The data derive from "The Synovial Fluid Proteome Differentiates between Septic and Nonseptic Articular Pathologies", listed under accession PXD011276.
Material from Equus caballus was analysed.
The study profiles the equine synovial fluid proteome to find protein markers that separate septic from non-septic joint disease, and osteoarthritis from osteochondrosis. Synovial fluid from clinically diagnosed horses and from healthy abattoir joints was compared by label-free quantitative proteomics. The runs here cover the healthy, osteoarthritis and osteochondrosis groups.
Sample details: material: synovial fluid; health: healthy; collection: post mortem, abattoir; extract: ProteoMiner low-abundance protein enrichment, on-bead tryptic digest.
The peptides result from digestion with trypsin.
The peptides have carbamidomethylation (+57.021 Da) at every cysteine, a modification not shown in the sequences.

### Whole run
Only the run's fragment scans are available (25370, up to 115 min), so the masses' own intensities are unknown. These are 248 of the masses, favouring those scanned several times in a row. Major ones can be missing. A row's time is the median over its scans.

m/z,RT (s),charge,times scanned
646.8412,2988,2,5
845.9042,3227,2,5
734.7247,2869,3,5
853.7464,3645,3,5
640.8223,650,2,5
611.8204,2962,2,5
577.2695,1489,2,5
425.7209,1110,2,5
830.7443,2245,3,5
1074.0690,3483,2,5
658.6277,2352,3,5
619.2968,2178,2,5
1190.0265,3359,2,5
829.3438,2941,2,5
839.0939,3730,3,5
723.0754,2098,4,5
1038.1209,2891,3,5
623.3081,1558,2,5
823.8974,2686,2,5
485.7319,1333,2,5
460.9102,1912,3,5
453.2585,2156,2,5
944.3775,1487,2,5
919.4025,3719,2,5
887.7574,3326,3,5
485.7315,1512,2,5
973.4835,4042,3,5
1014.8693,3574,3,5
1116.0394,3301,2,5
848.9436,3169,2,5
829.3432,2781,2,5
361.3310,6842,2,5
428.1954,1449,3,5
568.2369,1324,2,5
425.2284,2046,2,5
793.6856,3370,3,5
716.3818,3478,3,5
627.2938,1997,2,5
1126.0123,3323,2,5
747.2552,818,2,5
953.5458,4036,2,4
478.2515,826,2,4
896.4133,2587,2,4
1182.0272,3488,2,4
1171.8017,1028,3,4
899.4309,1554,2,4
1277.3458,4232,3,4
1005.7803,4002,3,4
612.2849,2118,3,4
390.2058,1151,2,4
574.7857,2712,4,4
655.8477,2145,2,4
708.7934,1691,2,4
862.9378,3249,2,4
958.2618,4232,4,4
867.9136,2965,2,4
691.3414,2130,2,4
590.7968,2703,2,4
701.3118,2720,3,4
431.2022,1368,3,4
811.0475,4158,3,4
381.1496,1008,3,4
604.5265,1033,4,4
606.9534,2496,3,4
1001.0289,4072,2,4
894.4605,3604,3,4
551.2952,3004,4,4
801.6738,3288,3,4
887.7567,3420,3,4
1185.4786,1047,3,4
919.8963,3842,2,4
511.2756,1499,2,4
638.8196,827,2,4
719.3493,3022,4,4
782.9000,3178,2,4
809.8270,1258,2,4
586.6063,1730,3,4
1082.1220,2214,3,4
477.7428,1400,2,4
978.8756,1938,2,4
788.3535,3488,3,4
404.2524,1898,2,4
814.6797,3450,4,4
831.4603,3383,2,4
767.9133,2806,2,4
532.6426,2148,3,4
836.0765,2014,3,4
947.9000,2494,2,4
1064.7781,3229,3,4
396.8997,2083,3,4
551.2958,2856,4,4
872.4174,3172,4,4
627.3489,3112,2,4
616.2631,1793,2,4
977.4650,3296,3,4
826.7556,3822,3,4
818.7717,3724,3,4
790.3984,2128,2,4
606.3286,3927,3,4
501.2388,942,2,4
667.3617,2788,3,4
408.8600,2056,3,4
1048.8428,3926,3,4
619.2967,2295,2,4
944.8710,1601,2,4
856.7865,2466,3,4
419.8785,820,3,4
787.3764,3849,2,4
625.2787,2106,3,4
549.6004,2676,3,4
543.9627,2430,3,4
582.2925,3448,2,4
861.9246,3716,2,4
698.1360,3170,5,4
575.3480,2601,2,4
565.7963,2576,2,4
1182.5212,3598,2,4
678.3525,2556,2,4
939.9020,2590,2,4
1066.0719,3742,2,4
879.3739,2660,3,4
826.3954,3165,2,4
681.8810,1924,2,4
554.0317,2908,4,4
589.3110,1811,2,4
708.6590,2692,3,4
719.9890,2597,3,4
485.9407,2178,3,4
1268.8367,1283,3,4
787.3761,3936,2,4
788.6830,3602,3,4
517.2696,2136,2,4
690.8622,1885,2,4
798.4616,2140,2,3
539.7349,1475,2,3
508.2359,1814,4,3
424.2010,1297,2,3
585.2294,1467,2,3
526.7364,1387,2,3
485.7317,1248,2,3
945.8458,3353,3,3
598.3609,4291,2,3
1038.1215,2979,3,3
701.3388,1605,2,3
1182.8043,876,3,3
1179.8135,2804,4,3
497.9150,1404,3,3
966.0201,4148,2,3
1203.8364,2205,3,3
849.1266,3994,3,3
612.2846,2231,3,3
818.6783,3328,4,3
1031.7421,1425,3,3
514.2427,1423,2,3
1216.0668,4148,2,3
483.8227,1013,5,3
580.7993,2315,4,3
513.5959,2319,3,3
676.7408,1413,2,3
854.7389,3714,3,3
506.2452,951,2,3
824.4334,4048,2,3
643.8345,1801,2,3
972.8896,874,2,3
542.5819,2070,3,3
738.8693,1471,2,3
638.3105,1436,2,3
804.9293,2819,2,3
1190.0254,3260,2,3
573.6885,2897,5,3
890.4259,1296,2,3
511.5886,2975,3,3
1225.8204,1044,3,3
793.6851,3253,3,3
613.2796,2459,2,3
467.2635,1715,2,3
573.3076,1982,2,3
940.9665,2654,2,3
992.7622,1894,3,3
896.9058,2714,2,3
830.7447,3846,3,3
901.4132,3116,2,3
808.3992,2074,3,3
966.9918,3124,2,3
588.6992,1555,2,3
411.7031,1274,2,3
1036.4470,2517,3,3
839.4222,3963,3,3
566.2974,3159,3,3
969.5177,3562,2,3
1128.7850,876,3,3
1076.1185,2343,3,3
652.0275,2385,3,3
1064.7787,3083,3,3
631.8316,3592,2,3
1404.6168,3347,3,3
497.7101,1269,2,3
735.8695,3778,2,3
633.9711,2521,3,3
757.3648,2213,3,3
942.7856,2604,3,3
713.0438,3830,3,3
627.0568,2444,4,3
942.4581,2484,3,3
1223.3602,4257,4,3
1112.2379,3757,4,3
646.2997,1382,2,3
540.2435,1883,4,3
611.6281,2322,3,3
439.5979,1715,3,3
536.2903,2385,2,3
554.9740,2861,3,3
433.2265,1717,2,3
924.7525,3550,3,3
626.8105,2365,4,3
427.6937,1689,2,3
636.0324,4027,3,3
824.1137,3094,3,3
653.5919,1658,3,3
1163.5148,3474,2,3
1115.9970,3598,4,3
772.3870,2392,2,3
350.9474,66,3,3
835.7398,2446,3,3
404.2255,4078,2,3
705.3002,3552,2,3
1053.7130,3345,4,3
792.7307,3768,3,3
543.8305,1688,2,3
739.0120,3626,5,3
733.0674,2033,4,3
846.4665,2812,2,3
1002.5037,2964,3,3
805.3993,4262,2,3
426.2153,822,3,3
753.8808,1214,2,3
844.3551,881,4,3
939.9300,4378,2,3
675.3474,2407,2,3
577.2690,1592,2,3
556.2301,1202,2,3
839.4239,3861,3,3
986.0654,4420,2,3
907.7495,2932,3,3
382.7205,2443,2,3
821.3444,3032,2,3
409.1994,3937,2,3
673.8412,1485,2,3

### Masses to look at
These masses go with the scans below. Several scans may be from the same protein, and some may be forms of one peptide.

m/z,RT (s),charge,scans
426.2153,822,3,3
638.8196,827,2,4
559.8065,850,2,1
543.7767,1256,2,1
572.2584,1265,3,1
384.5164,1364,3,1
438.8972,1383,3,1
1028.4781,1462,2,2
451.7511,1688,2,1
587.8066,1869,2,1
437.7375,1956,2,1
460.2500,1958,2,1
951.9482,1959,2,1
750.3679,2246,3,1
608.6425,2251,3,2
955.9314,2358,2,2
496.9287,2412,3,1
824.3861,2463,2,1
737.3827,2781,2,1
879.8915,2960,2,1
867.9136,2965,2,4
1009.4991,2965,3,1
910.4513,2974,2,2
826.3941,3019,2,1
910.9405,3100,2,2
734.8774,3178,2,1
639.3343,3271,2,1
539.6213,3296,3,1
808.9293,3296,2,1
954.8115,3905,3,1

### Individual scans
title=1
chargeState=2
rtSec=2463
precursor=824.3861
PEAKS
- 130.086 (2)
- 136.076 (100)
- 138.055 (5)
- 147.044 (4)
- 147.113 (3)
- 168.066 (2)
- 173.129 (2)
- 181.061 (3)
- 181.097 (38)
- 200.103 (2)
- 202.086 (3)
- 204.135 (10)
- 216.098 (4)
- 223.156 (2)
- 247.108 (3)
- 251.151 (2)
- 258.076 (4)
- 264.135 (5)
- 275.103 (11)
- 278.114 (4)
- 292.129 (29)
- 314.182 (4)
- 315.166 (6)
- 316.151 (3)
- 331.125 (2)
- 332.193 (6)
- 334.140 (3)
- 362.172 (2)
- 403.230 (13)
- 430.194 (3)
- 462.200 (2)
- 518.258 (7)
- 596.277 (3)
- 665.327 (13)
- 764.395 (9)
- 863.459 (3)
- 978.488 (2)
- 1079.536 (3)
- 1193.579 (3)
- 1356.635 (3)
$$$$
Shortlist: {"YQYNTDVVFDAQGK": 0.99}
Peak annotations: 147.113 y1, 204.135 y2, 332.193 y3, 403.230 y4, 518.258 y5, 665.327 y6, 764.395 y7, 863.459 y8, 978.488 y9, 1079.536 y10, 1193.579 y11, 1356.635 y12, 292.129 b2, 130.086 y1-NH3, 314.182 y3-H2O, 315.166 y3-NH3, 275.103 b2-NH3, 264.135 a2, 200.103 int. AQ, 216.098 int. NT, 278.114 int. YN, 316.151 int. TDV, 331.125 int. NTD, 334.140 int. FDA, 362.172 int. VFD, 430.194 int. NTDV, 462.200 int. FDAQ, 136.076 imm(Y)

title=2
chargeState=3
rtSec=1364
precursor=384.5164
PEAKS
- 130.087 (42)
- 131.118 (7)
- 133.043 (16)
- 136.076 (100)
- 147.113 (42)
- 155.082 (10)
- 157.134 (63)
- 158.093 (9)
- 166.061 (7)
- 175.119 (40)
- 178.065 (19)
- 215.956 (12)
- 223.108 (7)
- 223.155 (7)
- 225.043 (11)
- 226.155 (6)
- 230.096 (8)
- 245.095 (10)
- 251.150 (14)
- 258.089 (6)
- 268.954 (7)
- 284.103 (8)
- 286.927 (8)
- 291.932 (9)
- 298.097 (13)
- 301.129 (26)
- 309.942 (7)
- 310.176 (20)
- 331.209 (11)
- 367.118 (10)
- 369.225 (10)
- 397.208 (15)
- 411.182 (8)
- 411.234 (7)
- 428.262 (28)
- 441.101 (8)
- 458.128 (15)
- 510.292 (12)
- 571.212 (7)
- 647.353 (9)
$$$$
Shortlist: {"ALCCHLSYK": 0.99}
Peak annotations: 147.113 y1, 310.176 y2, 397.208 y3, 510.292 y4, 647.353 y5, 130.087 y1-NH3, 157.134 a2, 223.155 int. HL-CO, 251.150 int. HL, 298.097 int. CH, 411.182 int. CHL, 458.128 int. CCH, 571.212 int. LCCH, 133.043 imm(C(cam)), 136.076 imm(Y)

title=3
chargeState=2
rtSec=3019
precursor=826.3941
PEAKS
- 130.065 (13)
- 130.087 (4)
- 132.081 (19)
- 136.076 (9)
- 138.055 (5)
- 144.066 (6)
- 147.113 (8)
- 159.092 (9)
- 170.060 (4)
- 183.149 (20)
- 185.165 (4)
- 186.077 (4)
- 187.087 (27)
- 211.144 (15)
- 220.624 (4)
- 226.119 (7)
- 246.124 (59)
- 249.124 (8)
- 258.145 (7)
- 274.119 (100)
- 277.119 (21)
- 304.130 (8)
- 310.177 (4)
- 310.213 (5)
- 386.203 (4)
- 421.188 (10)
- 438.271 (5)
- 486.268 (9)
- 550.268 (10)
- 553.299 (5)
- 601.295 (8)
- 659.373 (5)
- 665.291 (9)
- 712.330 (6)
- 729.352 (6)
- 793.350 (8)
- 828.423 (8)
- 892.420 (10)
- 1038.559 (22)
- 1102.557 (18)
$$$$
Shortlist: {"SWFEPLVQDM[Oxidation]QQK": 0.99}
Peak annotations: 147.113 y1, 550.268 y4, 665.291 y5, 793.350 y6, 892.420 y7, 1102.557 y9, 274.119 b2, 421.188 b3, 130.087 y1-NH3, 258.145 y2-NH3, 386.203 y3-NH3, 486.268 y4-CH4SO, 601.295 y5-CH4SO, 729.352 y6-CH4SO, 828.423 y7-CH4SO, 1038.559 y9-CH4SO, 246.124 a2, 183.149 int. PL-CO, 211.144 int. PL, 249.124 int. FE-CO, 277.119 int. FE, 310.213 int. PLV, 438.271 int. PLVQ, 553.299 int. PLVQD, 159.092 imm(W)

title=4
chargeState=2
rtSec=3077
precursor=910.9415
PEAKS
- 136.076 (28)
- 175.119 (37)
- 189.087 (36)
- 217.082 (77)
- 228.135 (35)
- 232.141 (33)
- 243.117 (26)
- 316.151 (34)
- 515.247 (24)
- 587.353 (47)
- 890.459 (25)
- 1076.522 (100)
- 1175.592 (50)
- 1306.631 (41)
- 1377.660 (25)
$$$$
Shortlist: {"SEVQAMVGQ[Deamidated]STDELLGR": 0.98}
Peak annotations: 175.119 y1, 232.141 y2, 587.353 y5, 890.459 y8, 1076.522 y10, 1175.592 y11, 1306.631 y12, 1377.660 y13, 217.082 b2, 316.151 b3, 515.247 b5, 189.087 a2, 228.135 int. VQ

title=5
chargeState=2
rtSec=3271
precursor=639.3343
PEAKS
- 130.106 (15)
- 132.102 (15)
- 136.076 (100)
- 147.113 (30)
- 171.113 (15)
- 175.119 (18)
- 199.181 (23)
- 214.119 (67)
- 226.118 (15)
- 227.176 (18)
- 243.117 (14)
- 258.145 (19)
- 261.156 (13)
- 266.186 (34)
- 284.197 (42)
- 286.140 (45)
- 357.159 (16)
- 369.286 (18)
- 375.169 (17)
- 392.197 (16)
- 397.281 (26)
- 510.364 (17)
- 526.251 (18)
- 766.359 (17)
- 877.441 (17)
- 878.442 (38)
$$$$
Shortlist: {"DGIILCTLMNK": 0.99}
Peak annotations: 147.113 y1, 261.156 y2, 392.197 y3, 766.359 y6, 286.140 b3, 375.169 y3-NH3, 258.145 a3, 284.197 int. GII, 397.281 int. GIIL

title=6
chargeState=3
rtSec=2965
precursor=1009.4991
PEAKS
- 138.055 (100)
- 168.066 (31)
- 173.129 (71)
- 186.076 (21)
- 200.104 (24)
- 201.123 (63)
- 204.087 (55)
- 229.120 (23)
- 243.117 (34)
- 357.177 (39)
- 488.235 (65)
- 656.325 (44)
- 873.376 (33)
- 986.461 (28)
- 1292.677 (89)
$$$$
Shortlist: {"[Gln->pyro-Glu]-QVDTVRPPYPRSIAQYWLGCPAPDEK": 0.60}
Peak annotations: 488.235 y4, 656.325 y6, 873.376 y8, 986.461 y9, 1292.677 b11

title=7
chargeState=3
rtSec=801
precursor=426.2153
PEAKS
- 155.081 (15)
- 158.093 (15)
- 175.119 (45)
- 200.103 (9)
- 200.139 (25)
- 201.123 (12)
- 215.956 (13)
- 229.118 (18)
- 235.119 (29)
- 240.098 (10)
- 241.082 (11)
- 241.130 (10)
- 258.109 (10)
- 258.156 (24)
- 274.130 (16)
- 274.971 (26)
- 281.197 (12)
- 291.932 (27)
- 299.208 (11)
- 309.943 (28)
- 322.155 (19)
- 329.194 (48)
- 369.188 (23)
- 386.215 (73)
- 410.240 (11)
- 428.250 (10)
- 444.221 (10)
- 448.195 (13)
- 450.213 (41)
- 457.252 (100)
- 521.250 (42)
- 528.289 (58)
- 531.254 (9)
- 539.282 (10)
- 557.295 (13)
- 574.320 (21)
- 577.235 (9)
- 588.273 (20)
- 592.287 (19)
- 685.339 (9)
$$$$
Shortlist: {"AKVEEQAAQM[Oxidation]R": 0.99}
Peak annotations: 175.119 y1, 322.155 y2, 450.213 y3, 521.250 y4, 592.287 y5, 200.139 b2, 299.208 b3, 428.250 b4, 557.295 b5, 158.093 y1-NH3, 258.156 y2-CH4SO, 386.215 y3-CH4SO, 457.252 y4-CH4SO, 528.289 y5-CH4SO, 281.197 b3-H2O, 410.240 b4-H2O, 539.282 b5-H2O
Probably co-isolated: HPGSSEPGSDGPR (3+, m/z 427.19): 235.119 b2, 329.194 y3, 444.221 y4, 531.254 y5, 588.273 y6

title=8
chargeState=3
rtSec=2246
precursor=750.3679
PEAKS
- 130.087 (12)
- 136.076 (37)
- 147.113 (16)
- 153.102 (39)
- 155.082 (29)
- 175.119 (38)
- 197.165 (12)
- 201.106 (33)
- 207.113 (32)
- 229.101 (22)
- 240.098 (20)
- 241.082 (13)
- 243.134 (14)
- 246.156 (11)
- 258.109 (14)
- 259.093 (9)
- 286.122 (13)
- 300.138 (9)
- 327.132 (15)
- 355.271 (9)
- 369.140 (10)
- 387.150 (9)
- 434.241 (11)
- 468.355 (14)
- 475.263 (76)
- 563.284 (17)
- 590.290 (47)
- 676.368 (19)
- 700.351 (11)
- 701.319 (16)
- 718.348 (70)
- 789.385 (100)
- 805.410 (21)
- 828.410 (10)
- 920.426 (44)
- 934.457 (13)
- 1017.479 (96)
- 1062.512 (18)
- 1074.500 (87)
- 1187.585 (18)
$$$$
Shortlist: {"AYKAELEEQLGPMAQDTQAR": 0.99}
Peak annotations: 175.119 y1, 246.156 y2, 475.263 y4, 590.290 y5, 718.348 y6, 789.385 y7, 920.426 y8, 1017.479 y9, 1074.500 y10, 1187.585 y11, 434.241 b4, 563.284 b5, 676.368 b6, 805.410 b7, 934.457 b8, 1062.512 b9, 701.319 y6-NH3, 207.113 a2, 155.082 int. GP, 201.106 int. PM-CO, 229.101 int. PM, 240.098 int. EQ-H2O, 241.082 int. EE-H2O, 243.134 int. EL, 258.109 int. EQ, 259.093 int. EE, 286.122 int. GPM, 300.138 int. PMA, 369.140 int. EEQ-H2O, 387.150 int. EEQ, 136.076 imm(Y)

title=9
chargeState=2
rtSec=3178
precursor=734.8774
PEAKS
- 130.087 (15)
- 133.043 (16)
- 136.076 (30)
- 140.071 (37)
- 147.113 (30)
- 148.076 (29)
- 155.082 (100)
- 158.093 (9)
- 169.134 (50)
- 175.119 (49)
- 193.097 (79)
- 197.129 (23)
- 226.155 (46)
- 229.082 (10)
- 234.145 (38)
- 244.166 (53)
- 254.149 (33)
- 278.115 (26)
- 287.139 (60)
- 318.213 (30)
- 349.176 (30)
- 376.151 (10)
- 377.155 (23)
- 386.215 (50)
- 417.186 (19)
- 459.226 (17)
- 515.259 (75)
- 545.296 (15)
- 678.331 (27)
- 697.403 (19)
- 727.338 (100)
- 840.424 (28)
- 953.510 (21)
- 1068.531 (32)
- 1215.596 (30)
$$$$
Shortlist: {"GPVFDLLPDEPNR": 0.99}
Peak annotations: 175.119 y1, 386.215 y3, 515.259 y4, 727.338 y6, 840.424 y7, 953.510 y8, 1068.531 y9, 1215.596 y10, 155.082 b2, 254.149 b3, 158.093 y1-NH3, 226.155 a3, 169.134 int. PV-CO, 197.129 int. PV, 459.226 int. PVFD

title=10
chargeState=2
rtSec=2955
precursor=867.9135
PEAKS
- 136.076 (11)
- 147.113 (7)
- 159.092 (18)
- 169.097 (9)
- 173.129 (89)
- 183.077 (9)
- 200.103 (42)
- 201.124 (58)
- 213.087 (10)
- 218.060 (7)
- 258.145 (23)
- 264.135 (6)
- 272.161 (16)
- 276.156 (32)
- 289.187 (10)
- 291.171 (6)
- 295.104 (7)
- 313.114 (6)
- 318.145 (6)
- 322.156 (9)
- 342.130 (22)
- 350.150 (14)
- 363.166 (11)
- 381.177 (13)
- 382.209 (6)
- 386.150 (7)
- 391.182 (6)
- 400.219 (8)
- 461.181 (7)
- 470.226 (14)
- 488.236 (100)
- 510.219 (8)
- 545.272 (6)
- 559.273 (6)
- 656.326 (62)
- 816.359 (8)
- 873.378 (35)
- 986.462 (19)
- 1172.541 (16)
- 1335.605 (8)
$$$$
Shortlist: {"SIAQYWLGCPAPDEK": 0.99}
Peak annotations: 147.113 y1, 276.156 y2, 391.182 y3, 488.236 y4, 559.273 y5, 656.326 y6, 816.359 y7, 873.378 y8, 986.462 y9, 1172.541 y10, 1335.605 y11, 201.124 b2, 272.161 b3, 400.219 b4, 258.145 y2-H2O, 470.226 y4-H2O, 382.209 b4-H2O, 545.272 b5-H2O, 173.129 a2, 169.097 int. PA, 200.103 int. AQ, 213.087 int. PD, 218.060 int. GC, 322.156 int. YW-CO, 342.130 int. PDE, 350.150 int. YW, 363.166 int. AQY, 381.177 int. PAPD, 386.150 int. GCPA, 510.219 int. PAPDE, 136.076 imm(Y), 159.092 imm(W)

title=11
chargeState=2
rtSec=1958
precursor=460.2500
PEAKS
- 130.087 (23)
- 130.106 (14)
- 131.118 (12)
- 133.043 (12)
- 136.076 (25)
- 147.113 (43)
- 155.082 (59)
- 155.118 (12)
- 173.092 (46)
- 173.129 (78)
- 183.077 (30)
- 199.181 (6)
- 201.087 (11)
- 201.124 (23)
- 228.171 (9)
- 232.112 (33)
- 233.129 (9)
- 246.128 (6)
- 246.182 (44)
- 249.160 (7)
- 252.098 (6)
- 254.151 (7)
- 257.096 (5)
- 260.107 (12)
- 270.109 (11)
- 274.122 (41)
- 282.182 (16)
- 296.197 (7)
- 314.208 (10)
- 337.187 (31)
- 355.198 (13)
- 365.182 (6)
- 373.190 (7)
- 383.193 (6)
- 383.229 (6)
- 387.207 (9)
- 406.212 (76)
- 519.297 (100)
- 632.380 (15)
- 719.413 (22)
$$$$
Shortlist: {"EASLLCVK": 0.99}
Peak annotations: 147.113 y1, 246.182 y2, 406.212 y3, 519.297 y4, 632.380 y5, 719.413 y6, 201.087 b2, 130.087 y1-NH3, 228.171 y2-H2O, 183.077 b2-H2O, 270.109 b3-H2O, 383.193 b4-H2O, 173.092 a2, 173.129 int. SL-CO, 201.124 int. SL, 232.112 int. CV-CO, 246.128 int. LC-CO, 260.107 int. CV, 274.122 int. LC, 296.197 int. SLL-H2O, 314.208 int. SLL, 373.190 int. LCV, 387.207 int. LLC, 133.043 imm(C(cam))

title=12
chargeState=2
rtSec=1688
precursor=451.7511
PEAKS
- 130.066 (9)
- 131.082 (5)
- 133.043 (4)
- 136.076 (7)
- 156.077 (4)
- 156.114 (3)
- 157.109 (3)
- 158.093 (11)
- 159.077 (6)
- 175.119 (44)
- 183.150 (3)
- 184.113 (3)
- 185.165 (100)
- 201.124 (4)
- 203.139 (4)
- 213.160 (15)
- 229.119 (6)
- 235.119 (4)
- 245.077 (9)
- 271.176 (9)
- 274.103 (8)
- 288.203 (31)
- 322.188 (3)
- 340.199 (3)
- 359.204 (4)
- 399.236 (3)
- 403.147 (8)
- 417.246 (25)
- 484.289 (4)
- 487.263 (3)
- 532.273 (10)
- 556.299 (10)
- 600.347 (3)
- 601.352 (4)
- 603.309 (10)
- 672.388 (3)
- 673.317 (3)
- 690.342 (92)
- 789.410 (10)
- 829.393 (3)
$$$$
Shortlist: {"LVSADELR": 0.99}
Peak annotations: 175.119 y1, 288.203 y2, 417.246 y3, 532.273 y4, 603.309 y5, 690.342 y6, 789.410 y7, 213.160 b2, 157.109 y1-H2O, 158.093 y1-NH3, 271.176 y2-NH3, 399.236 y3-H2O, 673.317 y6-NH3, 185.165 a2, 131.082 int. SA-CO, 159.077 int. SA, 245.077 int. DE, 274.103 int. SAD, 403.147 int. SADE

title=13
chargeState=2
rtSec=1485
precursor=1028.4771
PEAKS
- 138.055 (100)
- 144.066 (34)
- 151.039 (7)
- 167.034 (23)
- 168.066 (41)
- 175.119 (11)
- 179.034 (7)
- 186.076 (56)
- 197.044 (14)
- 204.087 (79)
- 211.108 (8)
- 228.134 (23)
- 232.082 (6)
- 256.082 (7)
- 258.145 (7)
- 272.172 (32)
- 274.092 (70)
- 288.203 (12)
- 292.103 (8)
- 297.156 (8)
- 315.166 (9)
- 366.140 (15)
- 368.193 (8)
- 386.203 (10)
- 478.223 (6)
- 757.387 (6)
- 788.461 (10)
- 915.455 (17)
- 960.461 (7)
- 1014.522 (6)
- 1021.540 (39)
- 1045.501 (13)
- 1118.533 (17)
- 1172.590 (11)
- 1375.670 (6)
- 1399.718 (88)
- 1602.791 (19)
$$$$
Shortlist: {"VQSAVGTGPTTEPR and O-linked sugar of composition HexNAc1Hex1NeuAc1 (+656.228 Da), position not fixed by the fragments": 0.90}
Peak annotations: 175.119 y1, 272.172 y2, 757.387 y7, 915.455 y9, 1014.522 y10, 1172.590 y12, 228.134 b2, 315.166 b3, 386.203 b4, 211.108 b2-NH3, 297.156 b3-H2O, 368.193 b4-H2O, 138.055 HexNAc fragment, 144.066 HexNAc fragment, 168.066 HexNAc-2H2O, 186.076 HexNAc-H2O, 204.087 HexNAc, 274.092 NeuAc-H2O, 292.103 NeuAc, 366.140 HexHexNAc, 1399.718 Y0, 1602.791 Y1, 258.145 int. SAV

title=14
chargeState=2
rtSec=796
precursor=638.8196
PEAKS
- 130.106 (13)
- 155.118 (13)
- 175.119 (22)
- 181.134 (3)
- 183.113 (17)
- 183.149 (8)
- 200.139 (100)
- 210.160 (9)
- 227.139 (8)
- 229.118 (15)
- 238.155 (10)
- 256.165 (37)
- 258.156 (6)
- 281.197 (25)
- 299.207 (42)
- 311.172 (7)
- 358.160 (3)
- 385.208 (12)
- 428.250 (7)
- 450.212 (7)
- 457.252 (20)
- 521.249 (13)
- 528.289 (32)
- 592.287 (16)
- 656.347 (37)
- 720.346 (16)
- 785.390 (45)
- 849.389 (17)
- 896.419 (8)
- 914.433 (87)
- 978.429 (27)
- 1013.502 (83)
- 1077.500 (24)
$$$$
The same neutral mass as scan 7, at another charge and at about the same time. Recurring here: that scan's b2, b3, b4, y1, y3, y4 and y5.
Shortlist: {"AKVEEQAAQM[Oxidation]R": 0.99}
Peak annotations: 175.119 y1, 450.212 y3, 521.249 y4, 592.287 y5, 720.346 y6, 849.389 y7, 978.429 y8, 1077.500 y9, 200.139 b2, 299.207 b3, 428.250 b4, 258.156 y2-CH4SO, 457.252 y4-CH4SO, 528.289 y5-CH4SO, 656.347 y6-CH4SO, 785.390 y7-CH4SO, 914.433 y8-CH4SO, 1013.502 y9-CH4SO, 183.113 b2-NH3, 281.197 b3-H2O, 229.118 int. VE, 358.160 int. VEE

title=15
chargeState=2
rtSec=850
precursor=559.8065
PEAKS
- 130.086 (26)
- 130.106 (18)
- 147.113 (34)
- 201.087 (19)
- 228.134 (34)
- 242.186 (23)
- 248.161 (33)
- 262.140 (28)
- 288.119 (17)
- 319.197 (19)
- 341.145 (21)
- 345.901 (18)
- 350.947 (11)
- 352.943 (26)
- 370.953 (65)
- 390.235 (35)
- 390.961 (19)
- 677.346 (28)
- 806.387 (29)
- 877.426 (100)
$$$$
Shortlist: {"IKAESAEAATK": 0.99}
Peak annotations: 147.113 y1, 248.161 y2, 319.197 y3, 390.235 y4, 677.346 y7, 806.387 y8, 877.426 y9, 242.186 b2, 130.086 y1-NH3, 201.087 int. AE, 288.119 int. AES

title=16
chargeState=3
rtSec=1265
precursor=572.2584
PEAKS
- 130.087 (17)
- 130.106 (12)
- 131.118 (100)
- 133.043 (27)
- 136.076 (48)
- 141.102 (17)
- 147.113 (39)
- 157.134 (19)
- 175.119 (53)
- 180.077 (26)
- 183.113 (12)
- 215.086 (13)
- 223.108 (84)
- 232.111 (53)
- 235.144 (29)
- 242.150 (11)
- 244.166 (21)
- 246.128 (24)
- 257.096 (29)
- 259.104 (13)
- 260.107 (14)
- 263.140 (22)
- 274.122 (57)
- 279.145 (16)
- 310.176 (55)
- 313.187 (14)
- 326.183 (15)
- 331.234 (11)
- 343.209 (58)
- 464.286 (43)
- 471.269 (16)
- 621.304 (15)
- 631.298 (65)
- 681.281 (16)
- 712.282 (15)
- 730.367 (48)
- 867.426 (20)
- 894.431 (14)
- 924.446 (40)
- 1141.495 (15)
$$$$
Shortlist: {"LCVSNGCGHVCQPAR": 0.99}
Peak annotations: 175.119 y1, 343.209 y3, 471.269 y4, 730.367 y6, 867.426 y7, 924.446 y8, 1141.495 y10, 274.122 b2, 326.183 y3-NH3, 246.128 a2, 259.104 int. SNG, 133.043 imm(C(cam))

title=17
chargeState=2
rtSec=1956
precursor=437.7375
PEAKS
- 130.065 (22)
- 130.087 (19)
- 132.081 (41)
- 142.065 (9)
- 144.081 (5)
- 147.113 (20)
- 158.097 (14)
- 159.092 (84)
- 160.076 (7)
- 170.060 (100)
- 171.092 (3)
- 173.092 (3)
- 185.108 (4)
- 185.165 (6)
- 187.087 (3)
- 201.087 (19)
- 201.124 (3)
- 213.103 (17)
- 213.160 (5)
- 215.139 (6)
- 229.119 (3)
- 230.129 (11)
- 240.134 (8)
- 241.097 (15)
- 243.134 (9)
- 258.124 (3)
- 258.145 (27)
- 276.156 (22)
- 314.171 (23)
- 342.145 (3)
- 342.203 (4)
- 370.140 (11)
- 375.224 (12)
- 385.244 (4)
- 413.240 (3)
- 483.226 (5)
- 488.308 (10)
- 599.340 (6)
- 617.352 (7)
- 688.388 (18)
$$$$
Shortlist: {"WAELVEK": 0.99}
Peak annotations: 147.113 y1, 276.156 y2, 375.224 y3, 488.308 y4, 617.352 y5, 688.388 y6, 258.124 b2, 130.087 y1-NH3, 258.145 y2-H2O, 599.340 y5-H2O, 230.129 a2, 173.092 int. AE-CO, 185.165 int. LV-CO, 201.087 int. AE, 201.124 int. VE-CO, 213.160 int. LV, 215.139 int. EL-CO, 229.119 int. VE, 243.134 int. EL, 314.171 int. AEL, 342.203 int. ELV, 413.240 int. AELV, 159.092 imm(W)

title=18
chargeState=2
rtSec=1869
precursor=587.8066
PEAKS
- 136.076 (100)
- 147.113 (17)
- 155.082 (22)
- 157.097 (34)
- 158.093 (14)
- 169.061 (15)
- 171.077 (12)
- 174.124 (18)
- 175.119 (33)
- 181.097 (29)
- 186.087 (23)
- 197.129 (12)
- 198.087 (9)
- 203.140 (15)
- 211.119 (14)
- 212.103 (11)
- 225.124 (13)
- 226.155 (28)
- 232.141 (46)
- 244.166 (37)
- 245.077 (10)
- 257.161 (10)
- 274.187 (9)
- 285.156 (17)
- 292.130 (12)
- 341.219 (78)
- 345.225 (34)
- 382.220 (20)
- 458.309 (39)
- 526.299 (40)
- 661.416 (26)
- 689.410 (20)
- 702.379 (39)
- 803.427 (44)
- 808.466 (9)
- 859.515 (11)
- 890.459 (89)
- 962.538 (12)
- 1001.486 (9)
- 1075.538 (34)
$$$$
Against scan 4, this peptide measures about 646.27 Da lighter. The peaks in common include scan 4's y1, y2 and y8.
Shortlist: {"VGQSTDELLGR": 0.99}
Peak annotations: 175.119 y1, 232.141 y2, 345.225 y3, 458.309 y4, 702.379 y6, 803.427 y7, 890.459 y8, 1075.538 y10, 157.097 b2, 285.156 b3, 158.093 y1-NH3, 1001.486 y9-NH3, 257.161 a3, 186.087 int. GQ, 245.077 int. DE

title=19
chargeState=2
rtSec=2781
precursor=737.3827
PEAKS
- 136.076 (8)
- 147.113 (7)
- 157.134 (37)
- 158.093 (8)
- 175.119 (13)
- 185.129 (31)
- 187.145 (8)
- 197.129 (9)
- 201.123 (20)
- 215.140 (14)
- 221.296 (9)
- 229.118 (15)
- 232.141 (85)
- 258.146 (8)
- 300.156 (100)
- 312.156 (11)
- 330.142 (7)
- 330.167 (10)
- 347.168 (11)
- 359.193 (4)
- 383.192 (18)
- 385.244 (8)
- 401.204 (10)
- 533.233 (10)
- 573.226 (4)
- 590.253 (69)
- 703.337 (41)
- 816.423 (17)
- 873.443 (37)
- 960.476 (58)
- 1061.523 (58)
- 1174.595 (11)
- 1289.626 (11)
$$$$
Shortlist: {"IADLTSGLIGGEDGR": 0.99}
Peak annotations: 175.119 y1, 232.141 y2, 347.168 y3, 533.233 y5, 590.253 y6, 703.337 y7, 816.423 y8, 873.443 y9, 960.476 y10, 1061.523 y11, 1289.626 y13, 185.129 b2, 300.156 b3, 158.093 y1-NH3, 330.142 y3-NH3, 573.226 y6-NH3, 157.134 a2, 187.145 int. LT-CO, 197.129 int. LT-H2O, 201.123 int. DL-CO, 215.140 int. LT, 229.118 int. DL, 258.146 int. SGL, 312.156 int. DLT-H2O, 330.167 int. DLT, 359.193 int. LTSG, 401.204 int. ADLT

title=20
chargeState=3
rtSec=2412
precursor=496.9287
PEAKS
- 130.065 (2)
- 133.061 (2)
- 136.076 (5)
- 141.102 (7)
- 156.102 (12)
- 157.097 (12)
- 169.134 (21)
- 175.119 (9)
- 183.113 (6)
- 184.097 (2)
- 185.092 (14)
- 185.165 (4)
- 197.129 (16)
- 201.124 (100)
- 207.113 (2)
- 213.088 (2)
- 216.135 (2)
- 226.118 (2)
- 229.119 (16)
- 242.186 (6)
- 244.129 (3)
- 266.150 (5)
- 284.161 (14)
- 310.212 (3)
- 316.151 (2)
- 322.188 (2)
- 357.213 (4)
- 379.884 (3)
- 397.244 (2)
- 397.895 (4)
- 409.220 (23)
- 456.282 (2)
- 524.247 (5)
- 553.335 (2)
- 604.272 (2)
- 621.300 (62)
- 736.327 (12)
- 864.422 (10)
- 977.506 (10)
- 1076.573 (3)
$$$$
Shortlist: {"DISPVLKDPDSFR": 0.99}
Peak annotations: 175.119 y1, 322.188 y2, 409.220 y3, 524.247 y4, 621.300 y5, 736.327 y6, 864.422 y7, 977.506 y8, 1076.573 y9, 229.119 b2, 316.151 b3, 604.272 y5-NH3, 201.124 a2, 157.097 int. SP-CO, 169.134 int. PV-CO, 185.092 int. SP, 197.129 int. PV, 213.088 int. DP, 216.135 int. KD-CO, 242.186 int. LK, 244.129 int. KD, 266.150 int. SPV-H2O, 284.161 int. SPV, 310.212 int. PVL, 357.213 int. LKD, 397.244 int. ISPV, 456.282 int. VLKD, 553.335 int. PVLKD

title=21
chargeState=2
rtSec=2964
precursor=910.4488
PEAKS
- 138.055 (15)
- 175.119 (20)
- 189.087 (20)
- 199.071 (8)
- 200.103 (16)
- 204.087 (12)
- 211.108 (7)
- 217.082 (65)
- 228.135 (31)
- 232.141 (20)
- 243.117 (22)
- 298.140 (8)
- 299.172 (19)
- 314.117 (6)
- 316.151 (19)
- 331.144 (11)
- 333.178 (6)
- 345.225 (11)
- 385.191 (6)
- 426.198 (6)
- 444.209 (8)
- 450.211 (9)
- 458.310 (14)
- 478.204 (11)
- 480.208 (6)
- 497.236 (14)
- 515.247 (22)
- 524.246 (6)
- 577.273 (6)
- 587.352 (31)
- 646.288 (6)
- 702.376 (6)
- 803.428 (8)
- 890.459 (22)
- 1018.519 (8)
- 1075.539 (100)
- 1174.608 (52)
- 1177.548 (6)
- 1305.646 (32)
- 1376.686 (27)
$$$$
Compared with scan 4, the neutral mass is about 0.99 Da lighter. Recurring here: scan 4's b2, b3, b5, y1, y2, y5 and y8. Shifted by that mass: scan 4's y10 to 1075.539, y11 to 1174.608, y12 to 1305.646, y13 to 1376.686.
Shortlist: {"SEVQAMVGQSTDELLGR": 0.99}
Peak annotations: 175.119 y1, 232.141 y2, 345.225 y3, 458.310 y4, 587.352 y5, 702.376 y6, 803.428 y7, 890.459 y8, 1018.519 y9, 1075.539 y10, 1174.608 y11, 1305.646 y12, 1376.686 y13, 217.082 b2, 316.151 b3, 444.209 b4, 515.247 b5, 646.288 b6, 199.071 b2-H2O, 298.140 b3-H2O, 426.198 b4-H2O, 497.236 b5-H2O, 189.087 a2, 200.103 int. QA, 228.135 int. VQ, 299.172 int. VQA, 331.144 int. QAM

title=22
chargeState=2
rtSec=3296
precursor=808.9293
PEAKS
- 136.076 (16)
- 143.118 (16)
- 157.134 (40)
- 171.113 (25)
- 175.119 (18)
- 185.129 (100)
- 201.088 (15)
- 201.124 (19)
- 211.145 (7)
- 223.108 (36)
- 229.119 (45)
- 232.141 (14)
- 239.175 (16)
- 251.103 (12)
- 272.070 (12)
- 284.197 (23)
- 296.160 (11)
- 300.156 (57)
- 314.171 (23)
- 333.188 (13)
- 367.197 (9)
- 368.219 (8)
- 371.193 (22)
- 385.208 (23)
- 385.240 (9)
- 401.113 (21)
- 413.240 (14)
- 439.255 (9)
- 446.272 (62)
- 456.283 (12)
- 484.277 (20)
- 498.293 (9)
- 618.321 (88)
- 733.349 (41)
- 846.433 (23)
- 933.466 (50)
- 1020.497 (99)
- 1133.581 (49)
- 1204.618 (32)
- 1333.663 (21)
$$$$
Shortlist: {"LAVEALSSLDGDLTGR": 0.99}
Peak annotations: 175.119 y1, 232.141 y2, 333.188 y3, 446.272 y4, 618.321 y6, 733.349 y7, 846.433 y8, 933.466 y9, 1020.497 y10, 1133.581 y11, 1204.618 y12, 1333.663 y13, 185.129 b2, 284.197 b3, 413.240 b4, 484.277 b5, 157.134 a2, 456.283 a5, 143.118 int. AV-CO, 171.113 int. AV, 201.088 int. EA, 201.124 int. LS, 229.119 int. VE, 296.160 int. EAL-H2O, 300.156 int. AVE, 314.171 int. EAL, 371.193 int. AVEA

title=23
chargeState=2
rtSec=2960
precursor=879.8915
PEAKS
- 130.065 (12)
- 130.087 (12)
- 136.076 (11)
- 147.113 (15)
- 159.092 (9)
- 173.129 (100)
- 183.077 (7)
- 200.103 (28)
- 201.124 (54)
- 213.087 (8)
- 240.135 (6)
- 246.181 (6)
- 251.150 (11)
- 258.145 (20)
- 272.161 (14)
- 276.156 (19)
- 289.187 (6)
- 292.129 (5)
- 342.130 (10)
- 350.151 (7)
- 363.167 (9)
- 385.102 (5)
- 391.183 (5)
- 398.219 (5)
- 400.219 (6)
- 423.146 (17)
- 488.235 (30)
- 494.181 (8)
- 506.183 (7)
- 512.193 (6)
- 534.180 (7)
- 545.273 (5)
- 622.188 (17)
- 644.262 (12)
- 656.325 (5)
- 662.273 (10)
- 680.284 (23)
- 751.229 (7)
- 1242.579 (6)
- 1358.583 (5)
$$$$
Shortlist: no peptide assigned

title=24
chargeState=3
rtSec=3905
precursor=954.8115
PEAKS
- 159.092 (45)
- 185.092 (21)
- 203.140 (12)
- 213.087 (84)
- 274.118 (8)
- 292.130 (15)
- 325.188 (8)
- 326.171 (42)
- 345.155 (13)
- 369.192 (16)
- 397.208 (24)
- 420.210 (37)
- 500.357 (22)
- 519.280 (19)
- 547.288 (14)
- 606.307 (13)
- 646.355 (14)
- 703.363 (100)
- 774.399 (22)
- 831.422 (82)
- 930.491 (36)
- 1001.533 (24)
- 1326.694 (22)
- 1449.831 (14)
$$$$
Shortlist: {"FGSALAVLDFNQDGTPDLAVGAPSVGSEK": 0.90}
Peak annotations: 420.210 y4, 519.280 y5, 606.307 y6, 703.363 y7, 774.399 y8, 831.422 y9, 930.491 y10, 1001.533 y11, 1326.694 y14, 292.130 b3, 547.288 b6, 646.355 b7, 274.118 b3-H2O, 345.155 b4-H2O, 185.092 int. PS, 213.087 int. PD, 325.188 int. VGAP, 326.171 int. PDL, 397.208 int. PDLA

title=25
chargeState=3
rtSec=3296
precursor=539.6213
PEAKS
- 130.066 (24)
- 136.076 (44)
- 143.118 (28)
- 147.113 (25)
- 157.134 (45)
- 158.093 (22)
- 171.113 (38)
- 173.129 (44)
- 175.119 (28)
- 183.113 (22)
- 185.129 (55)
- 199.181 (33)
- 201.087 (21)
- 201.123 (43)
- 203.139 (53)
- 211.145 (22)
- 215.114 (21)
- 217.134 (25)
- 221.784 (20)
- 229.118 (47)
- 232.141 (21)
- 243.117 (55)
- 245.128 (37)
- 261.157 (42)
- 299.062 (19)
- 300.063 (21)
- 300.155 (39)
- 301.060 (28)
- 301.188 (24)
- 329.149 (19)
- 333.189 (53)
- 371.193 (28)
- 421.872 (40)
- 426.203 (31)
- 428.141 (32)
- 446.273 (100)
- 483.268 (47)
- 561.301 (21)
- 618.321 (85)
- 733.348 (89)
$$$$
Same neutral mass as scan 22, at another charge and at about the same time. The peaks in common include scan 22's b2, y1, y2, y3, y4, y6 and y7.
Shortlist: {"LAVEALSSLDGDLTGR": 0.99}
Peak annotations: 175.119 y1, 232.141 y2, 333.189 y3, 446.273 y4, 561.301 y5, 618.321 y6, 733.348 y7, 185.129 b2, 158.093 y1-NH3, 215.114 y2-NH3, 157.134 a2, 300.155 int. AVE, 371.193 int. AVEA

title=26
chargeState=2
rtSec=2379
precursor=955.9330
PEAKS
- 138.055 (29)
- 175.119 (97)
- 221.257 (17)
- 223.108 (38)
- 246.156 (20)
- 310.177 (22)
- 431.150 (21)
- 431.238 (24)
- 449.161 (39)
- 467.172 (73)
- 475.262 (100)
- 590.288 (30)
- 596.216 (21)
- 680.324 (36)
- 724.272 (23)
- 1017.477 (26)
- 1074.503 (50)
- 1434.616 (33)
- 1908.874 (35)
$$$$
Relative to scan 8, the neutral mass is about 338.23 Da lighter. Recurring here: scan 8's y1, y2, y4, y5, y9 and y10. Shifted by that mass: that scan's b7 to 467.172 (b4 here), b8 to 596.216 (b5 here), b9 to 724.272 (b6 here).
Shortlist: {"AELEEQLGPMAQDTQAR, carrying an aluminium ion in place of three protons (+23.958 Da) at an undetermined site": 0.90}
Peak annotations: 175.119 y1, 246.156 y2, 475.262 y4, 590.288 y5, 1017.477 y9, 1074.503 y10, 467.172 b4, 596.216 b5, 724.272 b6, 449.161 b4-H2O

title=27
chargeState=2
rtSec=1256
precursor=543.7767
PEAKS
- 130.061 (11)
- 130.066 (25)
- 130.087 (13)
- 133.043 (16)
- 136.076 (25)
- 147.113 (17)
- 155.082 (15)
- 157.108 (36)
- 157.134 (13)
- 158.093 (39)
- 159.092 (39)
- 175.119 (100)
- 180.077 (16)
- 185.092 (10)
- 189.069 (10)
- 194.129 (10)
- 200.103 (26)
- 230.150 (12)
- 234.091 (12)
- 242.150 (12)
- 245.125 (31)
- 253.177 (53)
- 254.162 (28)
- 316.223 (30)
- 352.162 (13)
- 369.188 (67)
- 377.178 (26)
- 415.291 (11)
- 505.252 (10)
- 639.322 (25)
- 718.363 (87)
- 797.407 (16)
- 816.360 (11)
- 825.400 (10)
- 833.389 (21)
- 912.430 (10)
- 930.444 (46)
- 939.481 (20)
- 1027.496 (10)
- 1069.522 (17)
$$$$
Shortlist: {"RPDGGVGWSR": 0.99}
Peak annotations: 175.119 y1, 505.252 y4, 718.363 y7, 833.389 y8, 930.444 y9, 254.162 b2, 369.188 b3, 639.322 b7, 825.400 b8, 912.430 b9, 157.108 y1-H2O, 158.093 y1-NH3, 245.125 y2-NH3, 816.360 y8-NH3, 352.162 b3-NH3, 797.407 a8, 159.092 imm(W)

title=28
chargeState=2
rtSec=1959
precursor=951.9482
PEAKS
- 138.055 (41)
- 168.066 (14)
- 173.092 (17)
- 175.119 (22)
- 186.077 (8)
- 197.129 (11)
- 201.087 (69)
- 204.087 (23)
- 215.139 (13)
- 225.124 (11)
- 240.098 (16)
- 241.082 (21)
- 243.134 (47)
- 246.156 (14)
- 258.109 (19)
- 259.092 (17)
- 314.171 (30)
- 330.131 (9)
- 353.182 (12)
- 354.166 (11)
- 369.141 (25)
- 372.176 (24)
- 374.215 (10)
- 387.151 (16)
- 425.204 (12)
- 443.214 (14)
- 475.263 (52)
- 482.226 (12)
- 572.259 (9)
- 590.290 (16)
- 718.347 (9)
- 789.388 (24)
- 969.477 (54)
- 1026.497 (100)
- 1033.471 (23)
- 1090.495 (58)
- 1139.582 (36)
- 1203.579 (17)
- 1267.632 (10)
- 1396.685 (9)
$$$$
Against scan 26, this peptide measures about 7.97 Da lighter. Recurring here: scan 26's y1, y2, y4 and y5.
Shortlist: {"AELEEQLGPM[Oxidation]AQDTQAR": 0.99}
Peak annotations: 175.119 y1, 246.156 y2, 374.215 y3, 475.263 y4, 590.290 y5, 718.347 y6, 789.388 y7, 1033.471 y9, 1090.495 y10, 1203.579 y11, 201.087 b2, 314.171 b3, 443.214 b4, 572.259 b5, 969.477 y9-CH4SO, 1026.497 y10-CH4SO, 1139.582 y11-CH4SO, 1267.632 y12-CH4SO, 1396.685 y13-CH4SO, 425.204 b4-H2O, 173.092 a2, 215.139 int. EL-CO, 225.124 int. EL-H2O, 240.098 int. EQ-H2O, 241.082 int. EE-H2O, 243.134 int. EL, 258.109 int. EQ, 259.092 int. EE, 354.166 int. ELE-H2O, 369.141 int. EEQ-H2O, 372.176 int. ELE, 387.151 int. EEQ

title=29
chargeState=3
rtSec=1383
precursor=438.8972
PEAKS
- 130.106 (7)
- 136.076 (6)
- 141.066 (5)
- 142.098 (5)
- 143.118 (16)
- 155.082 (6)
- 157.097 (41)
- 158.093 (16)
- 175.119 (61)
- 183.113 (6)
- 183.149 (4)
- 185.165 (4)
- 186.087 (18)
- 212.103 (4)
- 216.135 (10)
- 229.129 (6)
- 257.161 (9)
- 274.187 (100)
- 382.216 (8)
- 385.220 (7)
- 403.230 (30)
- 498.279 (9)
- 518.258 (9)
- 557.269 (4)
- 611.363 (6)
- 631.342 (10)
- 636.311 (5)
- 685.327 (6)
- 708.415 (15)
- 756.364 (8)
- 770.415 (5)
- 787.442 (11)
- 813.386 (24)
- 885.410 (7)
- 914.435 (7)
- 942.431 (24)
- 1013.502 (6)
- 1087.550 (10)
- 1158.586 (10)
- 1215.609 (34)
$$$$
Shortlist: {"VGAGAGDRLDEVR": 0.99}
Peak annotations: 175.119 y1, 274.187 y2, 403.230 y3, 518.258 y4, 631.342 y5, 787.442 y6, 1087.550 y10, 1158.586 y11, 1215.609 y12, 157.097 b2, 158.093 y1-NH3, 257.161 y2-NH3, 385.220 y3-H2O, 770.415 y6-NH3, 1013.502 y9-NH3, 186.087 int. GAG

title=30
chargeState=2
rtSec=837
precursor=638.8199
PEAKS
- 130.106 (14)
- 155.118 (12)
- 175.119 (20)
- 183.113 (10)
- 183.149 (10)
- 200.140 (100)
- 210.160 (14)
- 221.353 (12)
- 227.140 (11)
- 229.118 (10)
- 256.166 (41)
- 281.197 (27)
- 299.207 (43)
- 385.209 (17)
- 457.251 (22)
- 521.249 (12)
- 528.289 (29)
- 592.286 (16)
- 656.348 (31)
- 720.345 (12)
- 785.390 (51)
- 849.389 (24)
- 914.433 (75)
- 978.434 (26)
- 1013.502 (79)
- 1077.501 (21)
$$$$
The same precursor as scan 14. The peaks in common include scan 14's b3, y1, y4, y5, y6, y7, y8 and y9.
Shortlist: {"AKVEEQAAQM[Oxidation]R": 0.99}
Peak annotations: 175.119 y1, 521.249 y4, 592.286 y5, 720.345 y6, 849.389 y7, 978.434 y8, 1077.501 y9, 200.140 b2, 299.207 b3, 457.251 y4-CH4SO, 528.289 y5-CH4SO, 656.348 y6-CH4SO, 785.390 y7-CH4SO, 914.433 y8-CH4SO, 1013.502 y9-CH4SO, 183.113 b2-NH3, 281.197 b3-H2O, 229.118 int. VE

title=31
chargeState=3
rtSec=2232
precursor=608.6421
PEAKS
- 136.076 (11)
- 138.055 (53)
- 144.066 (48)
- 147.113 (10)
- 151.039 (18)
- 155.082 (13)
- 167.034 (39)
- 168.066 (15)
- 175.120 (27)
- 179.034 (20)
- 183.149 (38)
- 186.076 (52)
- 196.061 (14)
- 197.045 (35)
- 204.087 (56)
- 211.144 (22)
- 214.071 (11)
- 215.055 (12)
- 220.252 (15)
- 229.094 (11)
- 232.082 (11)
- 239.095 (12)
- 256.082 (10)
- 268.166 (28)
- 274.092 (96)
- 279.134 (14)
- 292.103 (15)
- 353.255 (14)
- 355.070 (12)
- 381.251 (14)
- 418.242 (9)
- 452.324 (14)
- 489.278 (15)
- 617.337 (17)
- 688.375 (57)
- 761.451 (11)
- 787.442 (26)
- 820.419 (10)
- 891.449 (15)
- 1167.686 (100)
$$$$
Shortlist: {"LGPLVAQAAT[Glycan:O-HexNAc1Hex1NeuAc1]AR": 0.90}
Peak annotations: 175.120 y1, 418.242 y4, 489.278 y5, 617.337 y6, 688.375 y7, 787.442 y8, 268.166 b3, 381.251 b4, 353.255 a4, 138.055 HexNAc fragment, 144.066 HexNAc fragment, 168.066 HexNAc-2H2O, 186.076 HexNAc-H2O, 204.087 HexNAc, 274.092 NeuAc-H2O, 292.103 NeuAc, 1167.686 Y0, 155.082 int. GP, 183.149 int. PL-CO, 211.144 int. PL

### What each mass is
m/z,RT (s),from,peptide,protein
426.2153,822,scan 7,AKVEEQAAQM[Oxidation]R,APOE
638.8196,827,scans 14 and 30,AKVEEQAAQM[Oxidation]R,APOE
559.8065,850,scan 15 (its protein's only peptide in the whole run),IKAESAEAATK,GBP1 (rests on one peptide)
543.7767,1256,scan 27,RPDGGVGWSR,CD248
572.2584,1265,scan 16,LCVSNGCGHVCQPAR,WAP domain-containing protein (A0A3Q2KWM2)
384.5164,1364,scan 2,ALCCHLSYK,VNN1
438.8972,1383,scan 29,VGAGAGDRLDEVR,APOE
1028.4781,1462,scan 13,VQSAVGTGPTTEPR with O-linked sugar of composition HexNAc1Hex1NeuAc1 (+656.228 Da); the site is not settled,APOE
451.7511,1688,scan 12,LVSADELR,SUSD5
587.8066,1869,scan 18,VGQSTDELLGR,APOE
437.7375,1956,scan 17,WAELVEK,APOE
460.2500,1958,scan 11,EASLLCVK,CD248
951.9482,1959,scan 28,AELEEQLGPM[Oxidation]AQDTQAR,APOE
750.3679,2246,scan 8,AYKAELEEQLGPMAQDTQAR,APOE
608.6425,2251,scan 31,LGPLVAQAAT[Glycan:O-HexNAc1Hex1NeuAc1]AR,APOE
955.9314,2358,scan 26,"AELEEQLGPMAQDTQAR and an aluminium ion in place of three protons (+23.958 Da), position not fixed by the fragments",APOE
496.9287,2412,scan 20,DISPVLKDPDSFR,APRT
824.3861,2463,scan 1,YQYNTDVVFDAQGK,VNN1
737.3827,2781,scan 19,IADLTSGLIGGEDGR,GPLD1
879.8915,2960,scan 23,unknown,-
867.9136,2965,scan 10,SIAQYWLGCPAPDEK,VTN
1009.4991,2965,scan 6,[Gln->pyro-Glu]-QVDTVRPPYPRSIAQYWLGCPAPDEK (uncertain),"VTN, if the peptide is right"
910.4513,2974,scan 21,SEVQAMVGQSTDELLGR,APOE
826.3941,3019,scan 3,SWFEPLVQDM[Oxidation]QQK,APOE
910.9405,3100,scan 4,SEVQAMVGQ[Deamidated]STDELLGR,APOE
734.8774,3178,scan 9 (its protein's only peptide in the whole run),GPVFDLLPDEPNR,SRGN (rests on one peptide)
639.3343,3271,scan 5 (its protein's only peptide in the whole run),DGIILCTLMNK,CNN2 (rests on one peptide)
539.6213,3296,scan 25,LAVEALSSLDGDLTGR,CKB
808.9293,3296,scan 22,LAVEALSSLDGDLTGR,CKB
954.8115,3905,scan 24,FGSALAVLDFNQDGTPDLAVGAPSVGSEK,GPLD1

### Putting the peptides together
- Scans 1 and 2: 2 peptides of Pantetheinase (VNN1, F6Z129). These scans cover residues 159-172 and 361-369 of its 516 residues.
- Scans 3, 4, 7, 8, 13, 14, 17, 18, 21, 26, 28, 29, 30 and 31: 10 peptides of Apolipoprotein E (APOE, F6VBP9). These scans cover residues 88-107, 135-151, 196-207, 232-255 and 267-300 of its 303 residues.
- Scans 11 and 27: 2 peptides of Endosialin (CD248, A0A3Q2HA78). These scans cover residues 208-225 of its 773 residues.
- Scans 19 and 24: 2 peptides of Phosphatidylinositol-glycan-specific phospholipase D (GPLD1, A0A9L0RLW0). These scans cover residues 458-486 and 751-765 of its 848 residues.